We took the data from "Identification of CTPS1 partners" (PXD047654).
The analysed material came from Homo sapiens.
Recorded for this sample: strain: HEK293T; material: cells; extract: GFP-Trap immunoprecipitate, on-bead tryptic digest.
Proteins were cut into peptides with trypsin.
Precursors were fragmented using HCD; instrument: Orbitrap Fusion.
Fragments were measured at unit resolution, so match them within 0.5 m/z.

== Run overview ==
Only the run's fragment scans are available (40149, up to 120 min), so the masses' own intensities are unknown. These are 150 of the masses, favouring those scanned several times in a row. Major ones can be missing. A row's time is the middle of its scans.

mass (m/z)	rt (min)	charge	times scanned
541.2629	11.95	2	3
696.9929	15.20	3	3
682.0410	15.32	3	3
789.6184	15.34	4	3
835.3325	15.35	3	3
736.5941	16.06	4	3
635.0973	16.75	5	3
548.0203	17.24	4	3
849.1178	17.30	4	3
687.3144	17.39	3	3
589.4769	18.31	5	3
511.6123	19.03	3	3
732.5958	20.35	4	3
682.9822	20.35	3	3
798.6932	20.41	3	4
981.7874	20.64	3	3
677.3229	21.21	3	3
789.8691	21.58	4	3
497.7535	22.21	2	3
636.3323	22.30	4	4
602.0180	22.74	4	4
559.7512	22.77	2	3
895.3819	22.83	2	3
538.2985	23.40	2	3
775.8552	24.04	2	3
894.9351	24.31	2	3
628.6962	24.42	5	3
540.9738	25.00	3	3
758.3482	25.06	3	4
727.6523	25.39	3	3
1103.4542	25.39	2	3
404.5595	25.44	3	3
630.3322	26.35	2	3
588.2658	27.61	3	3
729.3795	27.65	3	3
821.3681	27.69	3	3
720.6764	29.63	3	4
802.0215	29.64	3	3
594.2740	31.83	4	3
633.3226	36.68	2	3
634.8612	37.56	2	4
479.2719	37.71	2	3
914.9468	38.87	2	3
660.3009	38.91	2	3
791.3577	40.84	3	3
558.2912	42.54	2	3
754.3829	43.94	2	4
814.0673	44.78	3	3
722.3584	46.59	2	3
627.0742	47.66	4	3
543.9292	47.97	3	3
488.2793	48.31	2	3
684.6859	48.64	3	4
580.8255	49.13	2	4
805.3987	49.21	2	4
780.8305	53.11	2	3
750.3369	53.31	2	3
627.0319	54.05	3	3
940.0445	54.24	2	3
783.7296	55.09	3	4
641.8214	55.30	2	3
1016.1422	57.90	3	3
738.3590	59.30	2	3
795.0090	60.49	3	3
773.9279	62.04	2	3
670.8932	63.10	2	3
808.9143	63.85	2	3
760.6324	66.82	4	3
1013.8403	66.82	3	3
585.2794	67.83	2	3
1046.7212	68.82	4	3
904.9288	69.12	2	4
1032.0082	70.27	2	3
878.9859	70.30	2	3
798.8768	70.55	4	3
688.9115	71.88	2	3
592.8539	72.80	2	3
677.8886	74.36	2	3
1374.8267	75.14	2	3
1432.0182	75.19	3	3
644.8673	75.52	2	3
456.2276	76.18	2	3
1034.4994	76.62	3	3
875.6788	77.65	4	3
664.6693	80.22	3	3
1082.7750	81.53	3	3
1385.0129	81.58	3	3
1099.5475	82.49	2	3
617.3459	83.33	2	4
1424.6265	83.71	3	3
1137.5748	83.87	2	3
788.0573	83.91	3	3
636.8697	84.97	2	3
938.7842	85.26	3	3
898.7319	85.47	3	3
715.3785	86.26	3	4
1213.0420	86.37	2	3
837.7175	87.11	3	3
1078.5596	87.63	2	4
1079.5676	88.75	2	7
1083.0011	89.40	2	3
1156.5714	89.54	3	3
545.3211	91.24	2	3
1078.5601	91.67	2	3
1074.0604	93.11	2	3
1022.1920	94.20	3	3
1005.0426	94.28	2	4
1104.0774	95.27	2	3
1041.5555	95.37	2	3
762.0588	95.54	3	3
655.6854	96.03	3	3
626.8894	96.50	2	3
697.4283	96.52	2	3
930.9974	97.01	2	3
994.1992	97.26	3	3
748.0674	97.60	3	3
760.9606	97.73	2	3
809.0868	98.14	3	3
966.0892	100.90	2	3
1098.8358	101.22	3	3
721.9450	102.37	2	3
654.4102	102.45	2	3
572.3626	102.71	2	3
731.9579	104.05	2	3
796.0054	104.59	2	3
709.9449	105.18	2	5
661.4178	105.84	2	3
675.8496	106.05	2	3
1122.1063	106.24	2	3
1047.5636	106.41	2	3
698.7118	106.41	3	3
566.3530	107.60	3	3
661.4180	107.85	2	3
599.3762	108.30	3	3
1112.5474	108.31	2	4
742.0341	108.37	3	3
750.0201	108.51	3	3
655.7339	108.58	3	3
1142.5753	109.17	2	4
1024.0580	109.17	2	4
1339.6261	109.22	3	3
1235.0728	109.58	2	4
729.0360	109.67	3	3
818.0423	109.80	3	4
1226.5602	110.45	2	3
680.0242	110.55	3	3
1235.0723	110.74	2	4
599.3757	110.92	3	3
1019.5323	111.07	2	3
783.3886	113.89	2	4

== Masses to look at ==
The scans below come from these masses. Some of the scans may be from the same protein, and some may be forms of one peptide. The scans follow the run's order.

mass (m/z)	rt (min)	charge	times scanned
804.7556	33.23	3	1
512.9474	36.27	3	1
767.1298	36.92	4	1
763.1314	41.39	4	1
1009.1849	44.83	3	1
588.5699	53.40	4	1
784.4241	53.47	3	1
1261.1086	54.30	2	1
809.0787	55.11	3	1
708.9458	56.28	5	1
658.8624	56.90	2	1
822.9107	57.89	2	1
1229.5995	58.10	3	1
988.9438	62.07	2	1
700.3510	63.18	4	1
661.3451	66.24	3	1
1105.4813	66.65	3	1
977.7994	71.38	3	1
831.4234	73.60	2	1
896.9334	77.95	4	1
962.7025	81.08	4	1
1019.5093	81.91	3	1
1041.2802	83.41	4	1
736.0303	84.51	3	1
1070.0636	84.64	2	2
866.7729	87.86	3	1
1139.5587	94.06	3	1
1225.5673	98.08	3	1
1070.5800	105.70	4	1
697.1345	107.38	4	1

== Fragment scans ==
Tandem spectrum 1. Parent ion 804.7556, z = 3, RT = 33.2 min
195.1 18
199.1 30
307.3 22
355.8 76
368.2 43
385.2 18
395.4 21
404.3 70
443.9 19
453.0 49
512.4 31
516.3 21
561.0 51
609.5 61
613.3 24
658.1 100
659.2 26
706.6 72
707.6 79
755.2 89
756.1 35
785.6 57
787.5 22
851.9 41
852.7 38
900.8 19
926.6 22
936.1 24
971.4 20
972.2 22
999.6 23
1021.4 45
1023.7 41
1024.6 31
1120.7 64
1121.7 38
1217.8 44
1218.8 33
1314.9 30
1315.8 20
Top hit: QQQMPPPPPPPPPPPPAGGTGGKGK
Confidence: 99%
Peak labels: 195.1 y4 2+; 307.3 b5 2+; 385.2 b3; 512.4 y12 2+; 516.3 b4; 561.0 y13 2+; 609.5 y14 2+; 613.3 b5; 658.1 y15 2+; 706.6 y16 2+; 755.2 y17 2+; 851.9 y19 2+; 900.8 y20 2+; 926.6 y11; 1023.7 y12; 1024.6 y12 isotope; 1120.7 y13; 1121.7 y13 isotope; 1217.8 y14; 1218.8 y14 isotope; 1314.9 y15; 1315.8 y15 isotope

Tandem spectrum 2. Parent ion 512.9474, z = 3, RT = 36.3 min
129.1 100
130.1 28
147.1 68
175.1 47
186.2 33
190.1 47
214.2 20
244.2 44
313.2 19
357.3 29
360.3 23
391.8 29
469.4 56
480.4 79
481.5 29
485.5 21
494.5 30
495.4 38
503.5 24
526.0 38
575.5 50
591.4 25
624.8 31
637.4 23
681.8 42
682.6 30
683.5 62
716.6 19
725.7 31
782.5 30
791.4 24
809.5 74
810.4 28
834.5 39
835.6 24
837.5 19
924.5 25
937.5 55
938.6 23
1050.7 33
Top hit: SSNVVIKGDFETIK
Confidence: 99%
Peak labels: 129.1 y1-H2O; 147.1 y1; 175.1 b2; 313.2 y8 3+; 360.3 a4; 469.4 y8 2+; 526.0 y9 2+; 575.5 y10 2+; 624.8 y11 2+; 637.4 y5; 681.8 y12 2+; 716.6 y13-H2O 2+; 725.7 y13 2+; 791.4 y7-H2O; 809.5 y7; 810.4 y7 isotope; 937.5 y8; 938.6 y8 isotope; 1050.7 y9

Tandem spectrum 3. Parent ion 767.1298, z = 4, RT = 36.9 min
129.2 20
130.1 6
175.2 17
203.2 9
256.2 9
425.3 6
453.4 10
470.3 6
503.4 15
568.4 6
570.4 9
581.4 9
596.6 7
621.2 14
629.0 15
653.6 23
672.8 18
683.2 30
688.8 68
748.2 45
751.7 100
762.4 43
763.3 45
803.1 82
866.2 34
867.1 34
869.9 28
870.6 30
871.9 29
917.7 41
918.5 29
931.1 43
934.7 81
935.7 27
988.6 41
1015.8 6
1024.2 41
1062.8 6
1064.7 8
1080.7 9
Top hit: TTIHQLTM(ox)QKEEDTSGYRAQIDNLTR
Confidence: 99%
Peak labels: 175.2 y1; 203.2 b2; 425.3 a4; 453.4 b4; 503.4 y4; 581.4 b5; 748.2 y13 2+; 869.9 y15 2+; 917.7 y23 3+; 931.1 b24 3+; 934.7 y16 2+; 1062.8 y18 2+

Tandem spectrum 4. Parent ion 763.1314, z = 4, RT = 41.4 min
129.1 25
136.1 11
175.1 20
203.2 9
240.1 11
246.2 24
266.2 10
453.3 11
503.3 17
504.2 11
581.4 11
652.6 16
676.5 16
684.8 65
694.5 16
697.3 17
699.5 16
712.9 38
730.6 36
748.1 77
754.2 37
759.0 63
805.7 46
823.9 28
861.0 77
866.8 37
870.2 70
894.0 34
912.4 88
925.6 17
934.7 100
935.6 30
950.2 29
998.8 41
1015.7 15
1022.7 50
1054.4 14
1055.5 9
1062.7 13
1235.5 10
Relative to scan 3, the neutral mass is about 15.99 Da lighter. Shared peaks include that scan's b4, b5, y1, y4, y13 2+, y15 2+, y16 2+ and y18 2+. Shifted by that mass, divided by the ion's charge: scan 3's y23 3+ to 912.4.
Top hit: TTIHQLTMQKEEDTSGYRAQIDNLTR
Confidence: 99%
Peak labels: 136.1 immonium Y; 175.1 y1; 203.2 b2; 453.3 b4; 503.3 y4; 581.4 b5; 676.5 b6-H2O; 694.5 b6; 697.3 y12 2+; 748.1 y13 2+; 759.0 p-H2O 4+; 805.7 y14 2+; 823.9 y21 3+; 866.8 y22 3+; 870.2 y15 2+; 912.4 y23 3+; 925.6 b24 3+ or y16-H2O 2+; 934.7 y16 2+; 950.2 y24 3+; 998.8 y17 2+; 1054.4 b9; 1055.5 b9 isotope; 1062.7 y18 2+; 1235.5 y21 2+

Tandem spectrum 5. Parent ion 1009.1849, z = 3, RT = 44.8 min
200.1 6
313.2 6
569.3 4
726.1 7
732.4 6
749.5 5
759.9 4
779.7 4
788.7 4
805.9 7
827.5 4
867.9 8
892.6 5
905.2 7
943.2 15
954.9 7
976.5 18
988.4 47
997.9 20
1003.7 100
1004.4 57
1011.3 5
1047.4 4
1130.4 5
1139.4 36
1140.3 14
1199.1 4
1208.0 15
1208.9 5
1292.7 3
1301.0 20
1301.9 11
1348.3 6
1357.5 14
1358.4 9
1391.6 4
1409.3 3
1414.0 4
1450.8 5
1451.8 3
Top hit: QAILGEHPSSFRHDGYGSHGPLLPLPSR
Confidence: 90%
Peak labels: 200.1 b2; 313.2 b3; 569.3 y5; 726.1 y14 2+; 732.4 b7-NH3; 749.5 b7; 759.9 y21 3+; 788.7 b14 2+; 867.9 y24 3+; 892.6 y8; 943.2 y26 3+; 1003.7 y18 2+; 1047.4 y19 2+; 1139.4 y21 2+; 1208.0 y22 2+; 1301.0 y24 2+; 1348.3 y25-H2O 2+; 1357.5 y25 2+; 1414.0 y26 2+; 1450.8 y14; 1451.8 y14 isotope

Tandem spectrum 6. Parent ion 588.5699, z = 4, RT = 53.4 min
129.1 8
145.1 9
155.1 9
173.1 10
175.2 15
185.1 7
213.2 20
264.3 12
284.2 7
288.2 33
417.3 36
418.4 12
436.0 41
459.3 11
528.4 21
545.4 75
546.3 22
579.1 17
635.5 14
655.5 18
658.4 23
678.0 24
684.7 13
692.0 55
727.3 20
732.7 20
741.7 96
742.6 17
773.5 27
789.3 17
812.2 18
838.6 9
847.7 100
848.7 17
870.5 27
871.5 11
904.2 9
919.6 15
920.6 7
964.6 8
Top hit: ATETDKEPQRLLVPDIQEIR
Confidence: 99%
Peak labels: 145.1 a2; 155.1 b2-H2O; 173.1 b2; 175.2 y1; 284.2 b3-H2O; 288.2 y2; 417.3 y3; 418.4 y3 isotope; 436.0 y7 2+; 528.4 y4-NH3; 545.4 y4; 546.3 y4 isotope; 579.1 b10 2+; 635.5 b11 2+; 658.4 y5; 692.0 b12 2+; 727.3 y18 3+; 732.7 b13-H2O 2+; 741.7 b13 2+; 773.5 y6; 789.3 y13 2+; 838.6 b15-H2O 2+; 847.7 b15 2+; 870.5 y7; 871.5 y7 isotope; 904.2 b16 2+

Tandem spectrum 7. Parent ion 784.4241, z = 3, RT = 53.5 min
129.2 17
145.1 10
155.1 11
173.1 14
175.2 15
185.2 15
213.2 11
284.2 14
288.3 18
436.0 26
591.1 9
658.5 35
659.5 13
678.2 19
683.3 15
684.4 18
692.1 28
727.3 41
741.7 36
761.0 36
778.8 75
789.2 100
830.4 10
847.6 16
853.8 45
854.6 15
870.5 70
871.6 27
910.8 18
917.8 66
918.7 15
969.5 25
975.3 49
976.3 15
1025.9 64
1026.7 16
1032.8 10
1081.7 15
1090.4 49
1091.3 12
The same neutral mass as scan 6, in a different charge state and at about the same time. Recurring here: that scan's b15 2+, y1, y2, y5, y7, y7 2+, y13 2+ and y18 3+.
Top hit: ATETDKEPQRLLVPDIQEIR
Confidence: 99%
Peak labels: 145.1 a2; 155.1 b2-H2O; 173.1 b2; 175.2 y1; 284.2 b3-H2O; 288.3 y2; 436.0 y7 2+; 658.5 y5; 659.5 y5 isotope; 684.4 y17 3+; 692.1 b12 2+; 727.3 y18 3+; 741.7 b13 2+; 761.0 y19 3+; 778.8 p-H2O 3+; 789.2 y13 2+; 847.6 b15 2+; 853.8 y14 2+; 870.5 y7; 871.6 y7 isotope; 917.8 y15 2+; 969.5 y8; 975.3 y16 2+; 1025.9 y17 2+; 1032.8 b18 2+; 1090.4 y18 2+

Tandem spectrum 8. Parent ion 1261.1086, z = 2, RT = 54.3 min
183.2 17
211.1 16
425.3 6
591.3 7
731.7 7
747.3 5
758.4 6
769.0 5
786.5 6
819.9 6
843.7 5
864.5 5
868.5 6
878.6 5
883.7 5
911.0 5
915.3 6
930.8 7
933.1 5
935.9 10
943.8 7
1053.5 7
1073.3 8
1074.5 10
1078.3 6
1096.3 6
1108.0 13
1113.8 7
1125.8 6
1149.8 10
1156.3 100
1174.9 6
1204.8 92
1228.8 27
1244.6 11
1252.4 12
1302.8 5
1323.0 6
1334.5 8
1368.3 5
Top hit: LPPPADYNKEITEGDEVEVYSR
Confidence: 90%
Peak labels: 183.2 a2; 211.1 b2; 425.3 y3; 591.3 b6; 864.5 y7-NH3; 868.5 b8; 1053.5 y9; 1108.0 y19 2+; 1125.8 b10; 1156.3 y20 2+; 1204.8 y21 2+; 1252.4 p-H2O 2+

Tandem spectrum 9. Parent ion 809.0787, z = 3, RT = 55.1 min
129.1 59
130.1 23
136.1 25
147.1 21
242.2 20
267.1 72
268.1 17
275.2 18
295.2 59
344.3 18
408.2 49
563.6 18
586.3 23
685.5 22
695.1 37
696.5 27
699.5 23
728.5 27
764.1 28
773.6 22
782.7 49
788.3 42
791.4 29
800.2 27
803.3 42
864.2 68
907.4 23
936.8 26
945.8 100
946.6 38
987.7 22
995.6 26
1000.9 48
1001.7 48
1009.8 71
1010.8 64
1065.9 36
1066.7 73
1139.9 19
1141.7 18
Top hit: M(ox)FLQYYLNEQGDRVYTLKK
Confidence: 90%
Peak labels: 129.1 y1-H2O; 136.1 immonium Y; 147.1 y1; 267.1 a2; 275.2 y2; 295.2 b2; 408.2 b3; 699.5 b5; 773.6 y13-H2O 2+; 782.7 y13 2+; 803.3 p-H2O 3+; 864.2 y14 2+; 907.4 y7; 945.8 y15 2+; 1009.8 y16 2+; 1065.9 y17 2+; 1139.9 y18 2+ or b18 2+

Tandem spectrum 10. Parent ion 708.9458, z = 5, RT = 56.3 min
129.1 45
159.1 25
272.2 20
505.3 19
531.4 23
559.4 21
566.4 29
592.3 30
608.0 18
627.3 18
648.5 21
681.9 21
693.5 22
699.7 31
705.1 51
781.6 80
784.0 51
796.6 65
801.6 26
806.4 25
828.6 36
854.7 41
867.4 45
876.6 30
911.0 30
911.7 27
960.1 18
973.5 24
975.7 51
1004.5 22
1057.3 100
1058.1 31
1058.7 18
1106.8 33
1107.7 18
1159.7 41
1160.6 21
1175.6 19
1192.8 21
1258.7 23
Top hit: SAKPVGPEDM(ox)GATAVYELDTEKERDAQAIFER at M+1
Confidence: 90%
Peak labels: 159.1 b2; 681.9 y11 2+; 854.7 y14 2+; 911.0 y15 2+; 975.7 y16 2+; 1057.3 y17 2+; 1106.8 y18 2+; 1192.8 y20 2+

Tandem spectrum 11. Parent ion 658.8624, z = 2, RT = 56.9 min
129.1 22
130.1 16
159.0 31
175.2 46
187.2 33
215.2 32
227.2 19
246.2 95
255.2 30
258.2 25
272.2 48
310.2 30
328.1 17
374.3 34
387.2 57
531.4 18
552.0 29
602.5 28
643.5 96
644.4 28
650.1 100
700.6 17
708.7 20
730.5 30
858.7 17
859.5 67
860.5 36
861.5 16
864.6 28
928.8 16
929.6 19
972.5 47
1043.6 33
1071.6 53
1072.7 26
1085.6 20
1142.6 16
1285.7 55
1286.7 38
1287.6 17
Top hit: EQLSDASLKLGR
Confidence: 65%
Close rivals: RNTATWKNAVR (5%)
The evidence is split between these peptides.
Peak labels (top candidate): 175.2 y1; 258.2 b2; 328.1 y3-NH3 or y6-H2O 2+; 650.1 p-H2O 2+; 859.5 y8; 860.5 y8 isotope; 929.6 y9-NH3; 972.5 b9; 1085.6 b10; 1142.6 b11

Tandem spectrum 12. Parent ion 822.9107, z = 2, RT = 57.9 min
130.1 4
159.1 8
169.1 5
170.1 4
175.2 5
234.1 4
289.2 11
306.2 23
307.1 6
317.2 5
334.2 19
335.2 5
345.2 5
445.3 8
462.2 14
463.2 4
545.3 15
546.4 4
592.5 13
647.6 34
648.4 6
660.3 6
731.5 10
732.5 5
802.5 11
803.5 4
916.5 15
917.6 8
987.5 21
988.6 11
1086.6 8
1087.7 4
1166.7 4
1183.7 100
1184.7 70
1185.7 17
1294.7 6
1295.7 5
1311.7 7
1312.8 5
Top hit: WFQPVANAADAEAVR
Confidence: 99%
Peak labels: 175.2 y1; 306.2 a2; 317.2 b2-NH3; 334.2 b2; 345.2 y3; 445.3 b3-NH3; 462.2 b3; 463.2 b3 isotope; 545.3 y5; 546.4 y5 isotope; 592.5 y12 2+; 647.6 y13-H2O 2+; 660.3 y6; 731.5 y7; 732.5 y7 isotope; 802.5 y8; 803.5 y8 isotope; 916.5 y9; 917.6 y9 isotope; 987.5 y10; 988.6 y10 isotope; 1086.6 y11; 1087.7 y11 isotope; 1166.7 y12-NH3; 1183.7 y12; 1184.7 y12 isotope; 1294.7 y13-NH3; 1295.7 y13-NH3 isotope; 1311.7 y13; 1312.8 y13 isotope

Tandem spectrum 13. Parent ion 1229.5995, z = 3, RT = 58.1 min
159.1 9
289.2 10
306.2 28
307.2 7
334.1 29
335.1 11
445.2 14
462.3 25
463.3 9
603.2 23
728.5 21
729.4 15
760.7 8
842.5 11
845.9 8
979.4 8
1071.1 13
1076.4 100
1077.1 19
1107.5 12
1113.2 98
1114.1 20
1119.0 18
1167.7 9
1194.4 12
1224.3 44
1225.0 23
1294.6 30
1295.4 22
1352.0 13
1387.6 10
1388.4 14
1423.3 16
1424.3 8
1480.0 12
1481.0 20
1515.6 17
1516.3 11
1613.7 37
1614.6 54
Relative to scan 12, the neutral mass is about 2041.97 Da heavier. The peaks in common include scan 12's b2 and b3. Shifted by that mass, divided by the ion's charge: that scan's y12 2+ to 1613.7 (y34 2+ here).
Top hit: WFQPVANAADAEAVRGAQDVAGGSNPGAHNPSANLAR
Confidence: 90%
Peak labels: 159.1 immonium W; 306.2 a2; 334.1 b2; 445.2 b3-NH3; 462.3 b3; 463.3 b3 isotope; 728.5 y7; 760.7 y16 2+; 842.5 y8; 845.9 y18 2+; 979.4 y9; 1107.5 y11; 1113.2 b22 2+; 1167.7 y36 3+; 1194.4 y25 2+; 1294.6 y27 2+; 1352.0 y28 2+; 1387.6 y29 2+ or y14-H2O; 1423.3 b29 2+; 1480.0 y31 2+; 1515.6 y32 2+; 1613.7 y34 2+

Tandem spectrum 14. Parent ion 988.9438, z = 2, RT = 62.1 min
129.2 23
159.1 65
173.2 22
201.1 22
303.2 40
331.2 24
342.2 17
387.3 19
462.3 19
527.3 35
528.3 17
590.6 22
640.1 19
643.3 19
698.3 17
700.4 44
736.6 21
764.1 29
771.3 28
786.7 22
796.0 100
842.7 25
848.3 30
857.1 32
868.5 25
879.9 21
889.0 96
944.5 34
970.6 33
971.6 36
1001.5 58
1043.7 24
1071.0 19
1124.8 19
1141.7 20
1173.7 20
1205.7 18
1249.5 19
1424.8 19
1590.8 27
Top hit: TVWPDETM(ox)GPFGPQDQR
Confidence: 99%
Peak labels: 159.1 immonium W; 173.2 a2; 201.1 b2; 303.2 y2; 387.3 b3; 643.3 y5; 700.4 y6; 796.0 y14 2+; 879.9 y15-H2O 2+; 889.0 y15 2+; 944.5 y8; 1001.5 y9; 1249.5 y11; 1590.8 y14

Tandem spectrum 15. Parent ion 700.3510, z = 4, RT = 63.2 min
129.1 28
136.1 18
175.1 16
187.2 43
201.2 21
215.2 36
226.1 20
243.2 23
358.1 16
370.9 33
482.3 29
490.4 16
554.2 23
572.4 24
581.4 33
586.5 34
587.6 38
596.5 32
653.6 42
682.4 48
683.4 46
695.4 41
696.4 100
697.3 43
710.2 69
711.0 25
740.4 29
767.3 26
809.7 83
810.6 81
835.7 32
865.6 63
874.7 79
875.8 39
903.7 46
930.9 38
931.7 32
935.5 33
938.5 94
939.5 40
Top hit: HAASDVDLEIESLLNQQSTKEQQSK
Confidence: 90%
Peak labels: 129.1 y1-H2O; 175.1 b4-H2O 2+; 482.3 b5; 490.4 y4; 581.4 b6; 596.5 y10 2+; 653.6 y11 2+; 696.4 b7; 697.3 b7 isotope; 710.2 y12 2+; 740.4 y19 3+; 874.7 y15 2+; 930.9 y16 2+; 935.5 y8; 938.5 b9; 939.5 b9 isotope

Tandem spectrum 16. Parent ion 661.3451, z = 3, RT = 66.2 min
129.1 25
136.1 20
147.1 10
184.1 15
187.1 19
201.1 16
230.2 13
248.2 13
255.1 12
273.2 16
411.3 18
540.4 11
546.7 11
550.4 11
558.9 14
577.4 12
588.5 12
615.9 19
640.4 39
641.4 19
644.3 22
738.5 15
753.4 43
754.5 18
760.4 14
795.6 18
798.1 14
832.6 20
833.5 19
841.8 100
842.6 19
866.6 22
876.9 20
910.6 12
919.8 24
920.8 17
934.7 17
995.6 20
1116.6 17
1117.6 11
Top hit: GSGVSTRDVQELLTQYTK
Confidence: 99%
Peak labels: 129.1 y1-H2O; 136.1 immonium Y; 147.1 y1; 184.1 b3-H2O; 230.2 y2-H2O; 248.2 y2; 273.2 a4; 411.3 y3; 558.9 b11 2+; 640.4 y5; 641.4 y5 isotope; 738.5 y12-H2O 2+; 753.4 y6; 754.5 y6 isotope; 760.4 b8; 798.1 y13 2+; 832.6 y14-H2O 2+; 841.8 y14 2+; 866.6 y7; 919.8 y16 2+; 995.6 y8; 1116.6 b11; 1117.6 b11 isotope

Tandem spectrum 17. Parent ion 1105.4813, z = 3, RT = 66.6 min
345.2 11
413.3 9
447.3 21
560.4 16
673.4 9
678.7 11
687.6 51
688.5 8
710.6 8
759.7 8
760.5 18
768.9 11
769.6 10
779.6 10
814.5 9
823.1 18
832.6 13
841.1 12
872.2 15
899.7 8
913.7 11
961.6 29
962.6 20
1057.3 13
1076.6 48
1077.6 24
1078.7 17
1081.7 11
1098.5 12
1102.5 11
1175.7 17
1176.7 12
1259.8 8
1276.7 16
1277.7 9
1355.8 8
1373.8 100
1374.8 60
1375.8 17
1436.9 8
Top hit: SGMS(ph)PEQSRFQSDSSSYPTVDSNSLLGQSR
Confidence: 65%
Close rivals: S(ph)GMSPEQSRFQSDSSSYPTVDSNSLLGQSR (15%)
The doubt is over which residue is modified.
Peak labels (top candidate): 345.2 b4-H3PO4; 447.3 y4; 560.4 y5; 673.4 y6; 687.6 y13 2+; 710.6 b13-H3PO4 2+; 759.7 b13 2+; 760.5 y7; 841.1 b16-H3PO4 2+; 899.7 y17 2+; 961.6 y9; 962.6 y9 isotope; 1076.6 y10; 1077.6 y10 isotope; 1175.7 y11; 1176.7 y11 isotope; 1259.8 y23 2+; 1276.7 y12; 1277.7 y12 isotope; 1355.8 y13-H2O; 1373.8 y13; 1374.8 y13 isotope; 1436.9 y26 2+

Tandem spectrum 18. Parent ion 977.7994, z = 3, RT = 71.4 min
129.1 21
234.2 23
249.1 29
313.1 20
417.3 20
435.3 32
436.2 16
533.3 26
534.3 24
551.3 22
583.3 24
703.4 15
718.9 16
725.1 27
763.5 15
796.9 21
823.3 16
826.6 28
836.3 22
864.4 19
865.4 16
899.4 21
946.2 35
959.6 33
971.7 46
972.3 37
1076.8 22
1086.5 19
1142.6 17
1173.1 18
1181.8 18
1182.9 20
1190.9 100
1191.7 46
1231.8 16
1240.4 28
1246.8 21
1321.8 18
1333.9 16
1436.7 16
Top hit: QHSVVPSQ(deam)IFELEDGTSSYKDFAMSK
Confidence: 55%
Close rivals: QHSVVPSQIFELEDGTSSYKDFAMSK at M+1 (40%)
Either deamidation, or the instrument picked a heavier isotope.
Peak labels (top candidate): 129.1 y1-H2O; 234.2 y2; 249.1 b2-NH3; 435.3 b4-NH3; 533.3 b5-H2O; 551.3 b5; 583.3 y5; 718.9 y13 2+; 796.9 b14-H2O 2+; 826.6 y7; 864.4 b8; 959.6 b9-H2O; 1076.8 y9; 1142.6 y20 2+; 1190.9 y21 2+; 1231.8 y22-H2O 2+; 1246.8 y11-H2O; 1321.8 y12; 1333.9 y24 2+; 1436.7 y13

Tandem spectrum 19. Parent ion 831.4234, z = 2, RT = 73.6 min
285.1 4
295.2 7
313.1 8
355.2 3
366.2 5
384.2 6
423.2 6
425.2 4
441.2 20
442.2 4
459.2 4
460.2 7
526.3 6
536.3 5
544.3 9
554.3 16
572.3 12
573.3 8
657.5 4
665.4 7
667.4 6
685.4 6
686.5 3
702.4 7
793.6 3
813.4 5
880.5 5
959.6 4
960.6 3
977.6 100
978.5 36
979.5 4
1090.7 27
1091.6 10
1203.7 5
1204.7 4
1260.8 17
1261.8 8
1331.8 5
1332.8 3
Top hit: EGGSAGLIPSQFLEEK
Confidence: 99%
Peak labels: 313.1 b4-H2O; 384.2 b5-H2O; 441.2 b6-H2O; 459.2 b6; 544.3 a7; 554.3 b7-H2O; 572.3 b7; 665.4 y5; 667.4 b8-H2O; 685.4 b8; 686.5 b8 isotope; 793.6 y6; 880.5 y7; 959.6 y8-H2O; 977.6 y8; 978.5 y8 isotope; 1090.7 y9; 1091.6 y9 isotope; 1203.7 y10; 1204.7 y10 isotope; 1260.8 y11; 1261.8 y11 isotope; 1331.8 y12; 1332.8 y12 isotope

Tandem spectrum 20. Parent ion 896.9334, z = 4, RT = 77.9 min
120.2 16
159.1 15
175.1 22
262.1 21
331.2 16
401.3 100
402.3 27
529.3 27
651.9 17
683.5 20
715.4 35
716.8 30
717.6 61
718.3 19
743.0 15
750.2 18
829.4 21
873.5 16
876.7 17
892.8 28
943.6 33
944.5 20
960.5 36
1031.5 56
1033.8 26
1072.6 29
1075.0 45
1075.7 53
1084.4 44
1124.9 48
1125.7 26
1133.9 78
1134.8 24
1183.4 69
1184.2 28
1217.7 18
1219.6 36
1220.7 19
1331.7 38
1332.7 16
Top hit: GSN(deam)GAFYKGFIKDVHEDSLTVVFENNWQPER
Confidence: 70%
Peak labels: 120.2 immonium F; 159.1 immonium W; 175.1 y1; 401.3 y3; 402.3 y3 isotope; 529.3 y4; 715.4 y5; 829.4 y6; 876.7 b16 2+; 892.8 p-H2O 4+; 943.6 y7; 944.5 y7 isotope; 1033.8 b19 2+; 1072.6 y8; 1075.7 b20-H2O 2+; 1084.4 b20 2+; 1133.9 b21 2+; 1183.4 b22 2+; 1219.6 y9; 1220.7 y9 isotope

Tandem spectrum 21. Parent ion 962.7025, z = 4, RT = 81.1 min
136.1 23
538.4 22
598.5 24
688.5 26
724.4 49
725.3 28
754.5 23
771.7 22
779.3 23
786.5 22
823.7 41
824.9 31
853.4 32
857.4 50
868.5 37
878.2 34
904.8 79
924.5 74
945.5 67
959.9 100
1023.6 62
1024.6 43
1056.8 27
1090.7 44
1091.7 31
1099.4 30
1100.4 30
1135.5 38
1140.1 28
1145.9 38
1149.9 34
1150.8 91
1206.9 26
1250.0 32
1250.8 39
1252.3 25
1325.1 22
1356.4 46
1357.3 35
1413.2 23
Top hit: RRTDEDAVLM(ox)DGMTESDTASVNENGLVTVADYISR at M+1
Confidence: 50%
Close rivals: RRTDEDAVLM(ox)DGMTESDTASVNEN(deam)GLVTVADYISR (20%); RRTDEDAVLMDGM(ox)TESDTASVNENGLVTVADYISR at M+1 (15%); RRTDEDAVLM(ox)DGMTESDTASVN(deam)ENGLVTVADYISR (5%)
Peak labels (top candidate): 136.1 immonium Y; 538.4 y4; 688.5 b12 2+; 724.4 y6; 725.3 y6 isotope; 823.7 y7; 904.8 y17 2+; 924.5 y8; 1023.6 y9; 1024.6 y9 isotope; 1090.7 b20-H2O 2+; 1099.4 b20 2+; 1140.1 b21-H2O 2+; 1356.4 b25 2+

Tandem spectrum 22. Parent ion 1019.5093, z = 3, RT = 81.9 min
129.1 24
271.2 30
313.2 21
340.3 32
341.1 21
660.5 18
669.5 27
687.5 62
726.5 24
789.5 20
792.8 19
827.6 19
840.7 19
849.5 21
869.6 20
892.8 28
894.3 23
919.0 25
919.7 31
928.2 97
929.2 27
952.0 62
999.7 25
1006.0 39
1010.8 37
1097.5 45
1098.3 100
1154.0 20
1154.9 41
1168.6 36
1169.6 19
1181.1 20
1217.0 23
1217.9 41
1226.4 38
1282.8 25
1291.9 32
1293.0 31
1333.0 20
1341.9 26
Top hit: GDSVSKLPKGPSEN(deam)GELSAPLELGSMVNGVS
Confidence: 60%
Peak labels: 669.5 b7-H2O; 687.5 b7; 792.8 b16 2+; 892.8 b18 2+; 919.0 b19-H2O 2+; 928.2 b19 2+; 1097.5 b22 2+; 1154.0 b23 2+; 1217.0 b25-H2O 2+; 1226.4 b25 2+; 1282.8 b13 or b26-H2O 2+; 1291.9 b26 2+

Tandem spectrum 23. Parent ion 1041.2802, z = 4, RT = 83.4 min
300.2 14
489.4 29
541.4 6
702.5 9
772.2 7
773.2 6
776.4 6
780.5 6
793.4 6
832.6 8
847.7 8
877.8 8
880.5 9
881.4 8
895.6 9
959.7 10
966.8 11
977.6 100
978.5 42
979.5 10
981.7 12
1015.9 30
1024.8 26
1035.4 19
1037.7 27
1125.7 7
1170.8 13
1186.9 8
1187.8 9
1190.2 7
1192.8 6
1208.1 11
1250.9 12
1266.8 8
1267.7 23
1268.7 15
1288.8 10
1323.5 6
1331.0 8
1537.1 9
Relative to scan 19, the neutral mass is about 2500.26 Da heavier. Shared peaks include scan 19's y6, y7 and y8.
Top hit: GEILQIVNREDPNWWQASHVKEGGSAGLIPSQFLEEK
Confidence: 90%
Peak labels: 300.2 b3; 489.4 y8 2+; 541.4 b5; 776.4 y6-NH3; 793.4 y6; 877.8 b22 3+; 880.5 y7; 895.6 y17 2+ or y24 3+; 977.6 y8; 978.5 y8 isotope; 1208.1 y32 3+; 1250.9 y33 3+ or b21 2+; 1267.7 b11; 1268.7 b11 isotope; 1288.8 y34 3+; 1537.1 b28 2+

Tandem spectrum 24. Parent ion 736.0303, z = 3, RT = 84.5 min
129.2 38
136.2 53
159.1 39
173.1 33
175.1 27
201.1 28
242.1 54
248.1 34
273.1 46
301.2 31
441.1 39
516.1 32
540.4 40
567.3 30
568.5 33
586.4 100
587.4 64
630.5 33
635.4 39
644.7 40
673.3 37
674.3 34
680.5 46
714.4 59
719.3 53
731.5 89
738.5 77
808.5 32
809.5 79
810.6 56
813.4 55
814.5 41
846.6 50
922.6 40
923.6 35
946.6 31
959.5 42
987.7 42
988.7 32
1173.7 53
Top hit: RTVEEEDQIFLDGQENKR
Confidence: 90%
Peak labels: 129.2 a1; 175.1 y1; 731.5 y6; 738.5 b12 2+; 846.6 y7; 959.5 y8; 987.7 b8; 988.7 b8 isotope

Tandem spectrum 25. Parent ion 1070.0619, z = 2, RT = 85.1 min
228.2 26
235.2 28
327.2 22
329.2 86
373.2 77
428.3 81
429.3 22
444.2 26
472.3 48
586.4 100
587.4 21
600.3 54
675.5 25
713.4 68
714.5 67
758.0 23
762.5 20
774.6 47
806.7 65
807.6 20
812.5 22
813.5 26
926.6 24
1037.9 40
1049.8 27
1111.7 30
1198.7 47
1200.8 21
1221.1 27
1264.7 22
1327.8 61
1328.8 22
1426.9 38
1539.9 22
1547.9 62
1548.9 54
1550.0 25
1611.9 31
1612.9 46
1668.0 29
Top hit: AEAQEAEDQQARVLAQLLR
Confidence: 35%
Peak labels: 600.3 b6 or y5; 713.4 y6; 812.5 y7; 926.6 b17 2+; 1426.9 b13; 1539.9 y13

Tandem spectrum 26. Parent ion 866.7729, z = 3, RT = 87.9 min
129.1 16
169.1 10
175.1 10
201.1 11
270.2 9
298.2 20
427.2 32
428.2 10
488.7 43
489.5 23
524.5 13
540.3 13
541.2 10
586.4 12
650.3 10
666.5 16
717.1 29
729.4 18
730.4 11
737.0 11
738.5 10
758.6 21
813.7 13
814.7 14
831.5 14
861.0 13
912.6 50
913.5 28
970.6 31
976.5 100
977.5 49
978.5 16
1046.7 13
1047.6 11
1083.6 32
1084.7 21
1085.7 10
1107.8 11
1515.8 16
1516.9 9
Top hit: LGPDGAAFLQIPAEEIPAYM(ox)SVHR
Confidence: 60%
Peak labels: 175.1 y1; 488.7 y8 2+; 586.4 y15 3+; 729.4 b8; 730.4 b8 isotope; 758.6 y13 2+; 970.6 b10; 976.5 y8; 1083.6 b11; 1084.7 b11 isotope; 1515.8 y13; 1516.9 y13 isotope

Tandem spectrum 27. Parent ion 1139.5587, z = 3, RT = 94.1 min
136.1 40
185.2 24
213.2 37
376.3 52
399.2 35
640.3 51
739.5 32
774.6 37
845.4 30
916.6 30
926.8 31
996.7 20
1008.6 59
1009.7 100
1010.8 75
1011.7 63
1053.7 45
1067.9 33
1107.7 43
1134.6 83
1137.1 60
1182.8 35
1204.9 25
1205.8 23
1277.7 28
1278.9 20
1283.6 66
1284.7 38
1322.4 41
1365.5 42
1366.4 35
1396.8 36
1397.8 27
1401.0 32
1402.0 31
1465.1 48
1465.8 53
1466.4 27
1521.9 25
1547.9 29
Against scan 8, the neutral mass is about 895.45 Da heavier. The peaks in common include scan 8's y9, y19 2+ and y21 2+.
Top hit: (pyro)-QIPFGDVRLPPPADYNKEITEGDEVEVYSR
Confidence: 90%
Peak labels: 136.1 immonium Y; 213.2 y3 2+; 996.7 y8; 1009.7 b9; 1010.8 b9 isotope; 1053.7 y9; 1067.9 b19 2+; 1107.7 y19 2+; 1182.8 y10 or b21 2+; 1204.9 y21 2+; 1283.6 y11; 1284.7 y11 isotope; 1396.8 y12; 1397.8 y12 isotope

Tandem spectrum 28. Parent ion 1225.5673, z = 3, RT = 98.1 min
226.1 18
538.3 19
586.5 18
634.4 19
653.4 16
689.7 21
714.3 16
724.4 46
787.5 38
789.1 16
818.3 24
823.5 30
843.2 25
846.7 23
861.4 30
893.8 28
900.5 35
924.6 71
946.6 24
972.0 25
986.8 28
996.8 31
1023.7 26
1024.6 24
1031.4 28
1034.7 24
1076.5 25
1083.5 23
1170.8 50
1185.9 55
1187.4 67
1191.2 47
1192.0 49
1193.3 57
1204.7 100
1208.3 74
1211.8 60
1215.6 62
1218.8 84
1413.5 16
Top hit: RTDEDAVLMDGMTESDTASVNENGLVTVADYISR
Confidence: 90%
Peak labels: 538.3 y4; 653.4 y5; 724.4 y6; 787.5 b7; 823.5 y7; 900.5 b8; 924.6 y8; 1023.7 y9; 1031.4 b9; 1170.8 y22 2+

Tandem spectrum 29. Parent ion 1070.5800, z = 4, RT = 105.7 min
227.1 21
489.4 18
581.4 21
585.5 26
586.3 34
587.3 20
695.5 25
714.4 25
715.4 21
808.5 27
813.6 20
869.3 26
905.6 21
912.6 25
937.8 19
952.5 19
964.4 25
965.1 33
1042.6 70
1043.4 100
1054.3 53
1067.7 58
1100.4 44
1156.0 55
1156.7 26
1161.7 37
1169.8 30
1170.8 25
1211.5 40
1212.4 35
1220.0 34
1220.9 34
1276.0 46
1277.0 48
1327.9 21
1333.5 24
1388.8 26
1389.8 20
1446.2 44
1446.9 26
Top hit: GKEIDFDDVAAIN(deam)PELLQLLPLHPKDNLPLQENVTIQK
Confidence: 30%
Close rivals: GKEIDFDDVAAINPELLQLLPLHPKDN(deam)LPLQENVTIQK (15%); GKEIDFDDVAAINPELLQLLPLHPKDNLPLQENVTIQK at M+1 (15%); GKEIDFDDVAAINPELLQ(deam)LLPLHPKDNLPLQENVTIQK (10%)
Peak labels (top candidate): 489.4 y4; 581.4 b11 2+; 585.5 y10 2+; 695.5 b13 2+; 808.5 b15 2+; 813.6 y21 3+ or y7-H2O; 869.3 y15 2+; 937.8 y16 2+; 964.4 y25 3+; 1156.0 y20 2+; 1161.7 b11; 1169.8 y10; 1170.8 y10 isotope; 1220.0 y21 2+; 1276.0 y22 2+; 1446.2 y25 2+

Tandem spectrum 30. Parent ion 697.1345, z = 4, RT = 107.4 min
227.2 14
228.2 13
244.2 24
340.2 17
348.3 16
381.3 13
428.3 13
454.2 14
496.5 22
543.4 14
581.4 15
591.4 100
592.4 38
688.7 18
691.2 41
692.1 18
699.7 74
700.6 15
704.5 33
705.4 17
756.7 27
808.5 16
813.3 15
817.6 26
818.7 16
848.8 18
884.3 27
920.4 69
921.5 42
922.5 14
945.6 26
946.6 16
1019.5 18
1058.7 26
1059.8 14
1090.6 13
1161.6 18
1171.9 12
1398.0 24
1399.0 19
Top hit: GKEIDFDDVAAINPELLQLLPLHPK
Confidence: 99%
Peak labels: 227.2 y2-NH3; 244.2 y2; 381.3 y3; 428.3 b4; 543.4 b5; 581.4 b11 2+; 591.4 y5; 592.4 y5 isotope; 699.7 y12 2+; 704.5 y6; 705.4 y6 isotope; 756.7 y13 2+; 813.3 y14 2+; 817.6 y7; 818.7 y7 isotope; 848.8 y15 2+; 884.3 y16 2+; 920.4 b8; 921.5 b8 isotope; 945.6 y8; 946.6 y8 isotope; 1019.5 b9; 1058.7 y9; 1059.8 y9 isotope; 1090.6 b10; 1161.6 b11; 1171.9 y10; 1398.0 y12; 1399.0 y12 isotope

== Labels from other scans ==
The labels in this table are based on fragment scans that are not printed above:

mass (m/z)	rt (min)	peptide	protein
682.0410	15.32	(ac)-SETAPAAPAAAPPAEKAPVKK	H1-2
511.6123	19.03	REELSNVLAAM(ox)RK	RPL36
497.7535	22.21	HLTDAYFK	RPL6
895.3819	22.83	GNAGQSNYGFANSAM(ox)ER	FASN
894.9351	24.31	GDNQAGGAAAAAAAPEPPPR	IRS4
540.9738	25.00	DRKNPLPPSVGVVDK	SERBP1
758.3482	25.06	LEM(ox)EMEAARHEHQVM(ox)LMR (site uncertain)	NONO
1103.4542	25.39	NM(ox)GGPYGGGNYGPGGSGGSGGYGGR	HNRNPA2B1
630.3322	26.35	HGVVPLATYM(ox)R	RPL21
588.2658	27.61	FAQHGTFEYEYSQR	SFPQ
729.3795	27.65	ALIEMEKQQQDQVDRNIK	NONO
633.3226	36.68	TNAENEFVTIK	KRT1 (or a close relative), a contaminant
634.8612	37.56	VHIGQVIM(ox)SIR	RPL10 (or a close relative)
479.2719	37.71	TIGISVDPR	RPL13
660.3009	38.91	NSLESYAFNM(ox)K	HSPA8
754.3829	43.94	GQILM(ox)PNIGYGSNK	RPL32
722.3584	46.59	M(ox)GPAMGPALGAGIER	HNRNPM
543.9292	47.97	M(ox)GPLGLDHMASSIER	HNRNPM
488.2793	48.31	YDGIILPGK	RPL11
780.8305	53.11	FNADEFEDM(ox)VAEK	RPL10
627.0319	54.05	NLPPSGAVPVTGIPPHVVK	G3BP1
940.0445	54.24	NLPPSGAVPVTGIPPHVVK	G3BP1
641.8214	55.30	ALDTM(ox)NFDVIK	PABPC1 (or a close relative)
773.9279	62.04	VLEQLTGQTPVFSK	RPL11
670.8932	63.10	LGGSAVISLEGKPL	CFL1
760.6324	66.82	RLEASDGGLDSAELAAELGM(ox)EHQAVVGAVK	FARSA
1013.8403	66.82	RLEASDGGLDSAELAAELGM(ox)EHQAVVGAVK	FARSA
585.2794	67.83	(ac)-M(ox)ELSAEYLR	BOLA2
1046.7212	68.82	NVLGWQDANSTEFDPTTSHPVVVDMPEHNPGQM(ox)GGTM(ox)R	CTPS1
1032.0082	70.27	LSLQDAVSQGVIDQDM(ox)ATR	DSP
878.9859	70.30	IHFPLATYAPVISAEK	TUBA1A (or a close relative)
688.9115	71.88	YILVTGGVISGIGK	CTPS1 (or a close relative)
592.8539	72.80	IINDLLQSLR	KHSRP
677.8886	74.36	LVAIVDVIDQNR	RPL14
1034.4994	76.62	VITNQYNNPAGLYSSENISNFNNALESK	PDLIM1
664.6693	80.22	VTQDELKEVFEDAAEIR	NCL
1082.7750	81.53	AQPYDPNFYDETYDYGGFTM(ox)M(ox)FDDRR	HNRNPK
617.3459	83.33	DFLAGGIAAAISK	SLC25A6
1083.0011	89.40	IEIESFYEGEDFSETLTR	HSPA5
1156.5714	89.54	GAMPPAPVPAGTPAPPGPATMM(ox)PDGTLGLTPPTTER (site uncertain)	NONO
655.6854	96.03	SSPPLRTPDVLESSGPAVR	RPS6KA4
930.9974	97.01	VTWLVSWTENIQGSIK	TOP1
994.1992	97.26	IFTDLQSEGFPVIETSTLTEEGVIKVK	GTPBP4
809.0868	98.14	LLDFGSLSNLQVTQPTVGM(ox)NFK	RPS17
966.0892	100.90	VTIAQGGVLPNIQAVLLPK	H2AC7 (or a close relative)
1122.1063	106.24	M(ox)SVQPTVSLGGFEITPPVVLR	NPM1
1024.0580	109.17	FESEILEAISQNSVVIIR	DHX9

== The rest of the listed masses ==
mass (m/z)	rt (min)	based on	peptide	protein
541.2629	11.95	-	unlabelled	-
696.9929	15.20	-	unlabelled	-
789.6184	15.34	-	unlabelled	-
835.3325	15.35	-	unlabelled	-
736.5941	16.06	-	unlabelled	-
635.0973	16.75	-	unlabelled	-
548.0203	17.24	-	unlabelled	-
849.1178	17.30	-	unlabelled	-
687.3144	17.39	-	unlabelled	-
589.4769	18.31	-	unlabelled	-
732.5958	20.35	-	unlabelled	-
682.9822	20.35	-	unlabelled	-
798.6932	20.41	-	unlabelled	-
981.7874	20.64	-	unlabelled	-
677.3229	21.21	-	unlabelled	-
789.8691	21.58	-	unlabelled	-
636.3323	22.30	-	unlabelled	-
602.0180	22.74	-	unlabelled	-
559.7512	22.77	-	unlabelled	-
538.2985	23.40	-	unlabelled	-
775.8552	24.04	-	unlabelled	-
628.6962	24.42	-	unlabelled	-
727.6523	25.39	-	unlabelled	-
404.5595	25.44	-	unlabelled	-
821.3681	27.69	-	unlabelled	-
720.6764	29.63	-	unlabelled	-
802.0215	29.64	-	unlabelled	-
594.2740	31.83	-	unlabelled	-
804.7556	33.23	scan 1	QQQMPPPPPPPPPPPPAGGTGGKGK	IRS4
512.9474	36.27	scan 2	SSNVVIKGDFETIK	PBK
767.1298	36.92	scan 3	TTIHQLTM(ox)QKEEDTSGYRAQIDNLTR	DSP
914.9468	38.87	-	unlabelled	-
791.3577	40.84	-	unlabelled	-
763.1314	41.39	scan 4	TTIHQLTMQKEEDTSGYRAQIDNLTR	DSP
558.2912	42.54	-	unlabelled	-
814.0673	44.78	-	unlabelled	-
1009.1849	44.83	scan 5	QAILGEHPSSFRHDGYGSHGPLLPLPSR	HNRNPLL
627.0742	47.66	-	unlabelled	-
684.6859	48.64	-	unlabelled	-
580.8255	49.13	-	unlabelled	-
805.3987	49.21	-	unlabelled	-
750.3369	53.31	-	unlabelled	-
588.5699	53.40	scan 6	ATETDKEPQRLLVPDIQEIR	KIF1A
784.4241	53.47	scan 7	ATETDKEPQRLLVPDIQEIR	KIF1A
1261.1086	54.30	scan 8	LPPPADYNKEITEGDEVEVYSR	FXR2
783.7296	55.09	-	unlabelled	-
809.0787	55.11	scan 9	M(ox)FLQYYLNEQGDRVYTLKK	NOP10
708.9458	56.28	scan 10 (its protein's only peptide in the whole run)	SAKPVGPEDM(ox)GATAVYELDTEKERDAQAIFER at M+1	RNF113A (rests on one peptide)
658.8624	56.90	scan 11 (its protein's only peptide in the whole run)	EQLSDASLKLGR (uncertain)	CCDC27, if the peptide is right (rests on one peptide)
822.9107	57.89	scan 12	WFQPVANAADAEAVR	IRS4
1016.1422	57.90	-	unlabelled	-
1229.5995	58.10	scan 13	WFQPVANAADAEAVRGAQDVAGGSNPGAHNPSANLAR	IRS4
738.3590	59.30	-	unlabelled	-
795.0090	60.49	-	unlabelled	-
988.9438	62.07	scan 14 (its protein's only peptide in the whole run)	TVWPDETM(ox)GPFGPQDQR	MMADHC (rests on one peptide)
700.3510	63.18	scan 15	HAASDVDLEIESLLNQQSTKEQQSK	METTL3
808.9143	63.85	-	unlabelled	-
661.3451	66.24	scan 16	GSGVSTRDVQELLTQYTK	SRP54
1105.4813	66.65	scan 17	SGMS(ph)PEQSRFQSDSSSYPTVDSNSLLGQSR (uncertain)	SRRM2, if the peptide is right
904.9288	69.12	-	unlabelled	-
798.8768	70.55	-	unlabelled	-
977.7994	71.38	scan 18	QHSVVPSQ(deam)IFELEDGTSSYKDFAMSK (uncertain)	HNRNPLL
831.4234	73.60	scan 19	EGGSAGLIPSQFLEEK	PALS2
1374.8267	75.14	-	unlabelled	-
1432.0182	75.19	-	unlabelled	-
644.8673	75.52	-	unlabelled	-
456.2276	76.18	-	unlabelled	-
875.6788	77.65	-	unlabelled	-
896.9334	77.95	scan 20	GSN(deam)GAFYKGFIKDVHEDSLTVVFENNWQPER (uncertain)	FXR1, if the peptide is right
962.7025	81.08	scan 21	RRTDEDAVLM(ox)DGMTESDTASVNENGLVTVADYISR at M+1 (modification uncertain)	FXR1
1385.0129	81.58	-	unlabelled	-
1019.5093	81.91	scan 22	GDSVSKLPKGPSEN(deam)GELSAPLELGSMVNGVS (uncertain)	FXR2, if the peptide is right
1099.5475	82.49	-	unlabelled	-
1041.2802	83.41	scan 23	GEILQIVNREDPNWWQASHVKEGGSAGLIPSQFLEEK	PALS2
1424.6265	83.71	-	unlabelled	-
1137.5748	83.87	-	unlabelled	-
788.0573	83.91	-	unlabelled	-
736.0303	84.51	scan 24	RTVEEEDQIFLDGQENKR	POM121 (or a close relative)
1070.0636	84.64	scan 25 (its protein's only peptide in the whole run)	AEAQEAEDQQARVLAQLLR (only a guess)	PCSK1N, if the peptide is right (rests on one peptide)
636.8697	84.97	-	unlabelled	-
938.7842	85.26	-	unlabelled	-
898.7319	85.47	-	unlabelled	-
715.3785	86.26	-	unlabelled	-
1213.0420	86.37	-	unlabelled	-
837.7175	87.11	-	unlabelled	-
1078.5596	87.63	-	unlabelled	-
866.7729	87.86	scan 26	LGPDGAAFLQIPAEEIPAYM(ox)SVHR (uncertain)	TCAF1, if the peptide is right
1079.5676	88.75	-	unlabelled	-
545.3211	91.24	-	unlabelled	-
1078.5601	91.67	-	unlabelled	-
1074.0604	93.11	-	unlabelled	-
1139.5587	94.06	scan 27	(pyro)-QIPFGDVRLPPPADYNKEITEGDEVEVYSR	FXR2
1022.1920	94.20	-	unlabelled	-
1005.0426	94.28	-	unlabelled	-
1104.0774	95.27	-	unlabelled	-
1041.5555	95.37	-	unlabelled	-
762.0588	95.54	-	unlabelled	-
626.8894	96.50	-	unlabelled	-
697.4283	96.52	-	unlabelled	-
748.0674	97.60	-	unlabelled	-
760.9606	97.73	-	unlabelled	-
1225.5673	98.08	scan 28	RTDEDAVLMDGMTESDTASVNENGLVTVADYISR	FXR1
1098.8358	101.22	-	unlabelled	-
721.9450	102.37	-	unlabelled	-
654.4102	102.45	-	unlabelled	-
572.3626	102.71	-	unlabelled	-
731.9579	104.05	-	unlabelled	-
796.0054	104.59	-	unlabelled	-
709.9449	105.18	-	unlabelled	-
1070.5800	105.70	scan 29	GKEIDFDDVAAIN(deam)PELLQLLPLHPKDNLPLQENVTIQK (only a guess)	KIF2C, if the peptide is right
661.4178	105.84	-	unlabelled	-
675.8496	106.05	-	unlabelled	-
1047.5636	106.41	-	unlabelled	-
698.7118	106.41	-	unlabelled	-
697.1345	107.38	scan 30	GKEIDFDDVAAINPELLQLLPLHPK	KIF2C
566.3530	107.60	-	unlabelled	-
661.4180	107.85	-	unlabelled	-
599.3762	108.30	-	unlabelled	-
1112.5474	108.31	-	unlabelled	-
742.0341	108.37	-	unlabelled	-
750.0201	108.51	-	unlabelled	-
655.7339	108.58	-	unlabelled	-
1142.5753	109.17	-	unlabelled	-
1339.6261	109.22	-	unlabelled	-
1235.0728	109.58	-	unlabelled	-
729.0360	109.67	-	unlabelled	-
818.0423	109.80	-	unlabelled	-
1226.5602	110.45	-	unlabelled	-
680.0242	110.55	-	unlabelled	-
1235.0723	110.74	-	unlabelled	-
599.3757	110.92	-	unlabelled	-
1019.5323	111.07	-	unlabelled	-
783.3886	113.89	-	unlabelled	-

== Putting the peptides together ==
- Scans 1, 12 and 13: 3 peptides of Insulin receptor substrate 4 (IRS4, O14654). These scans cover residues 624-648 and 1162-1198 of its 1257 residues.
- Scans 5 and 18: 2 peptides of Heterogeneous nuclear ribonucleoprotein L-like (HNRNPLL, Q8WVV9). These scans cover residues 276-303 and 409-434 of its 542 residues.
- Scans 8 and 27: 2 peptides of RNA-binding protein FXR2 (FXR2, P51116). These scans cover residues 51-80 of its 673 residues. Scan 22 may belong here too.
- Scans 19 and 23: 2 peptides of Protein PALS2 (PALS2, Q9NZW5). These scans cover residues 246-282 of its 540 residues.
- Scans 21 and 28: 2 peptides of RNA-binding protein FXR1 (FXR1, P51114). These scans cover residues 509-543 of its 621 residues. Scan 20 may belong here too.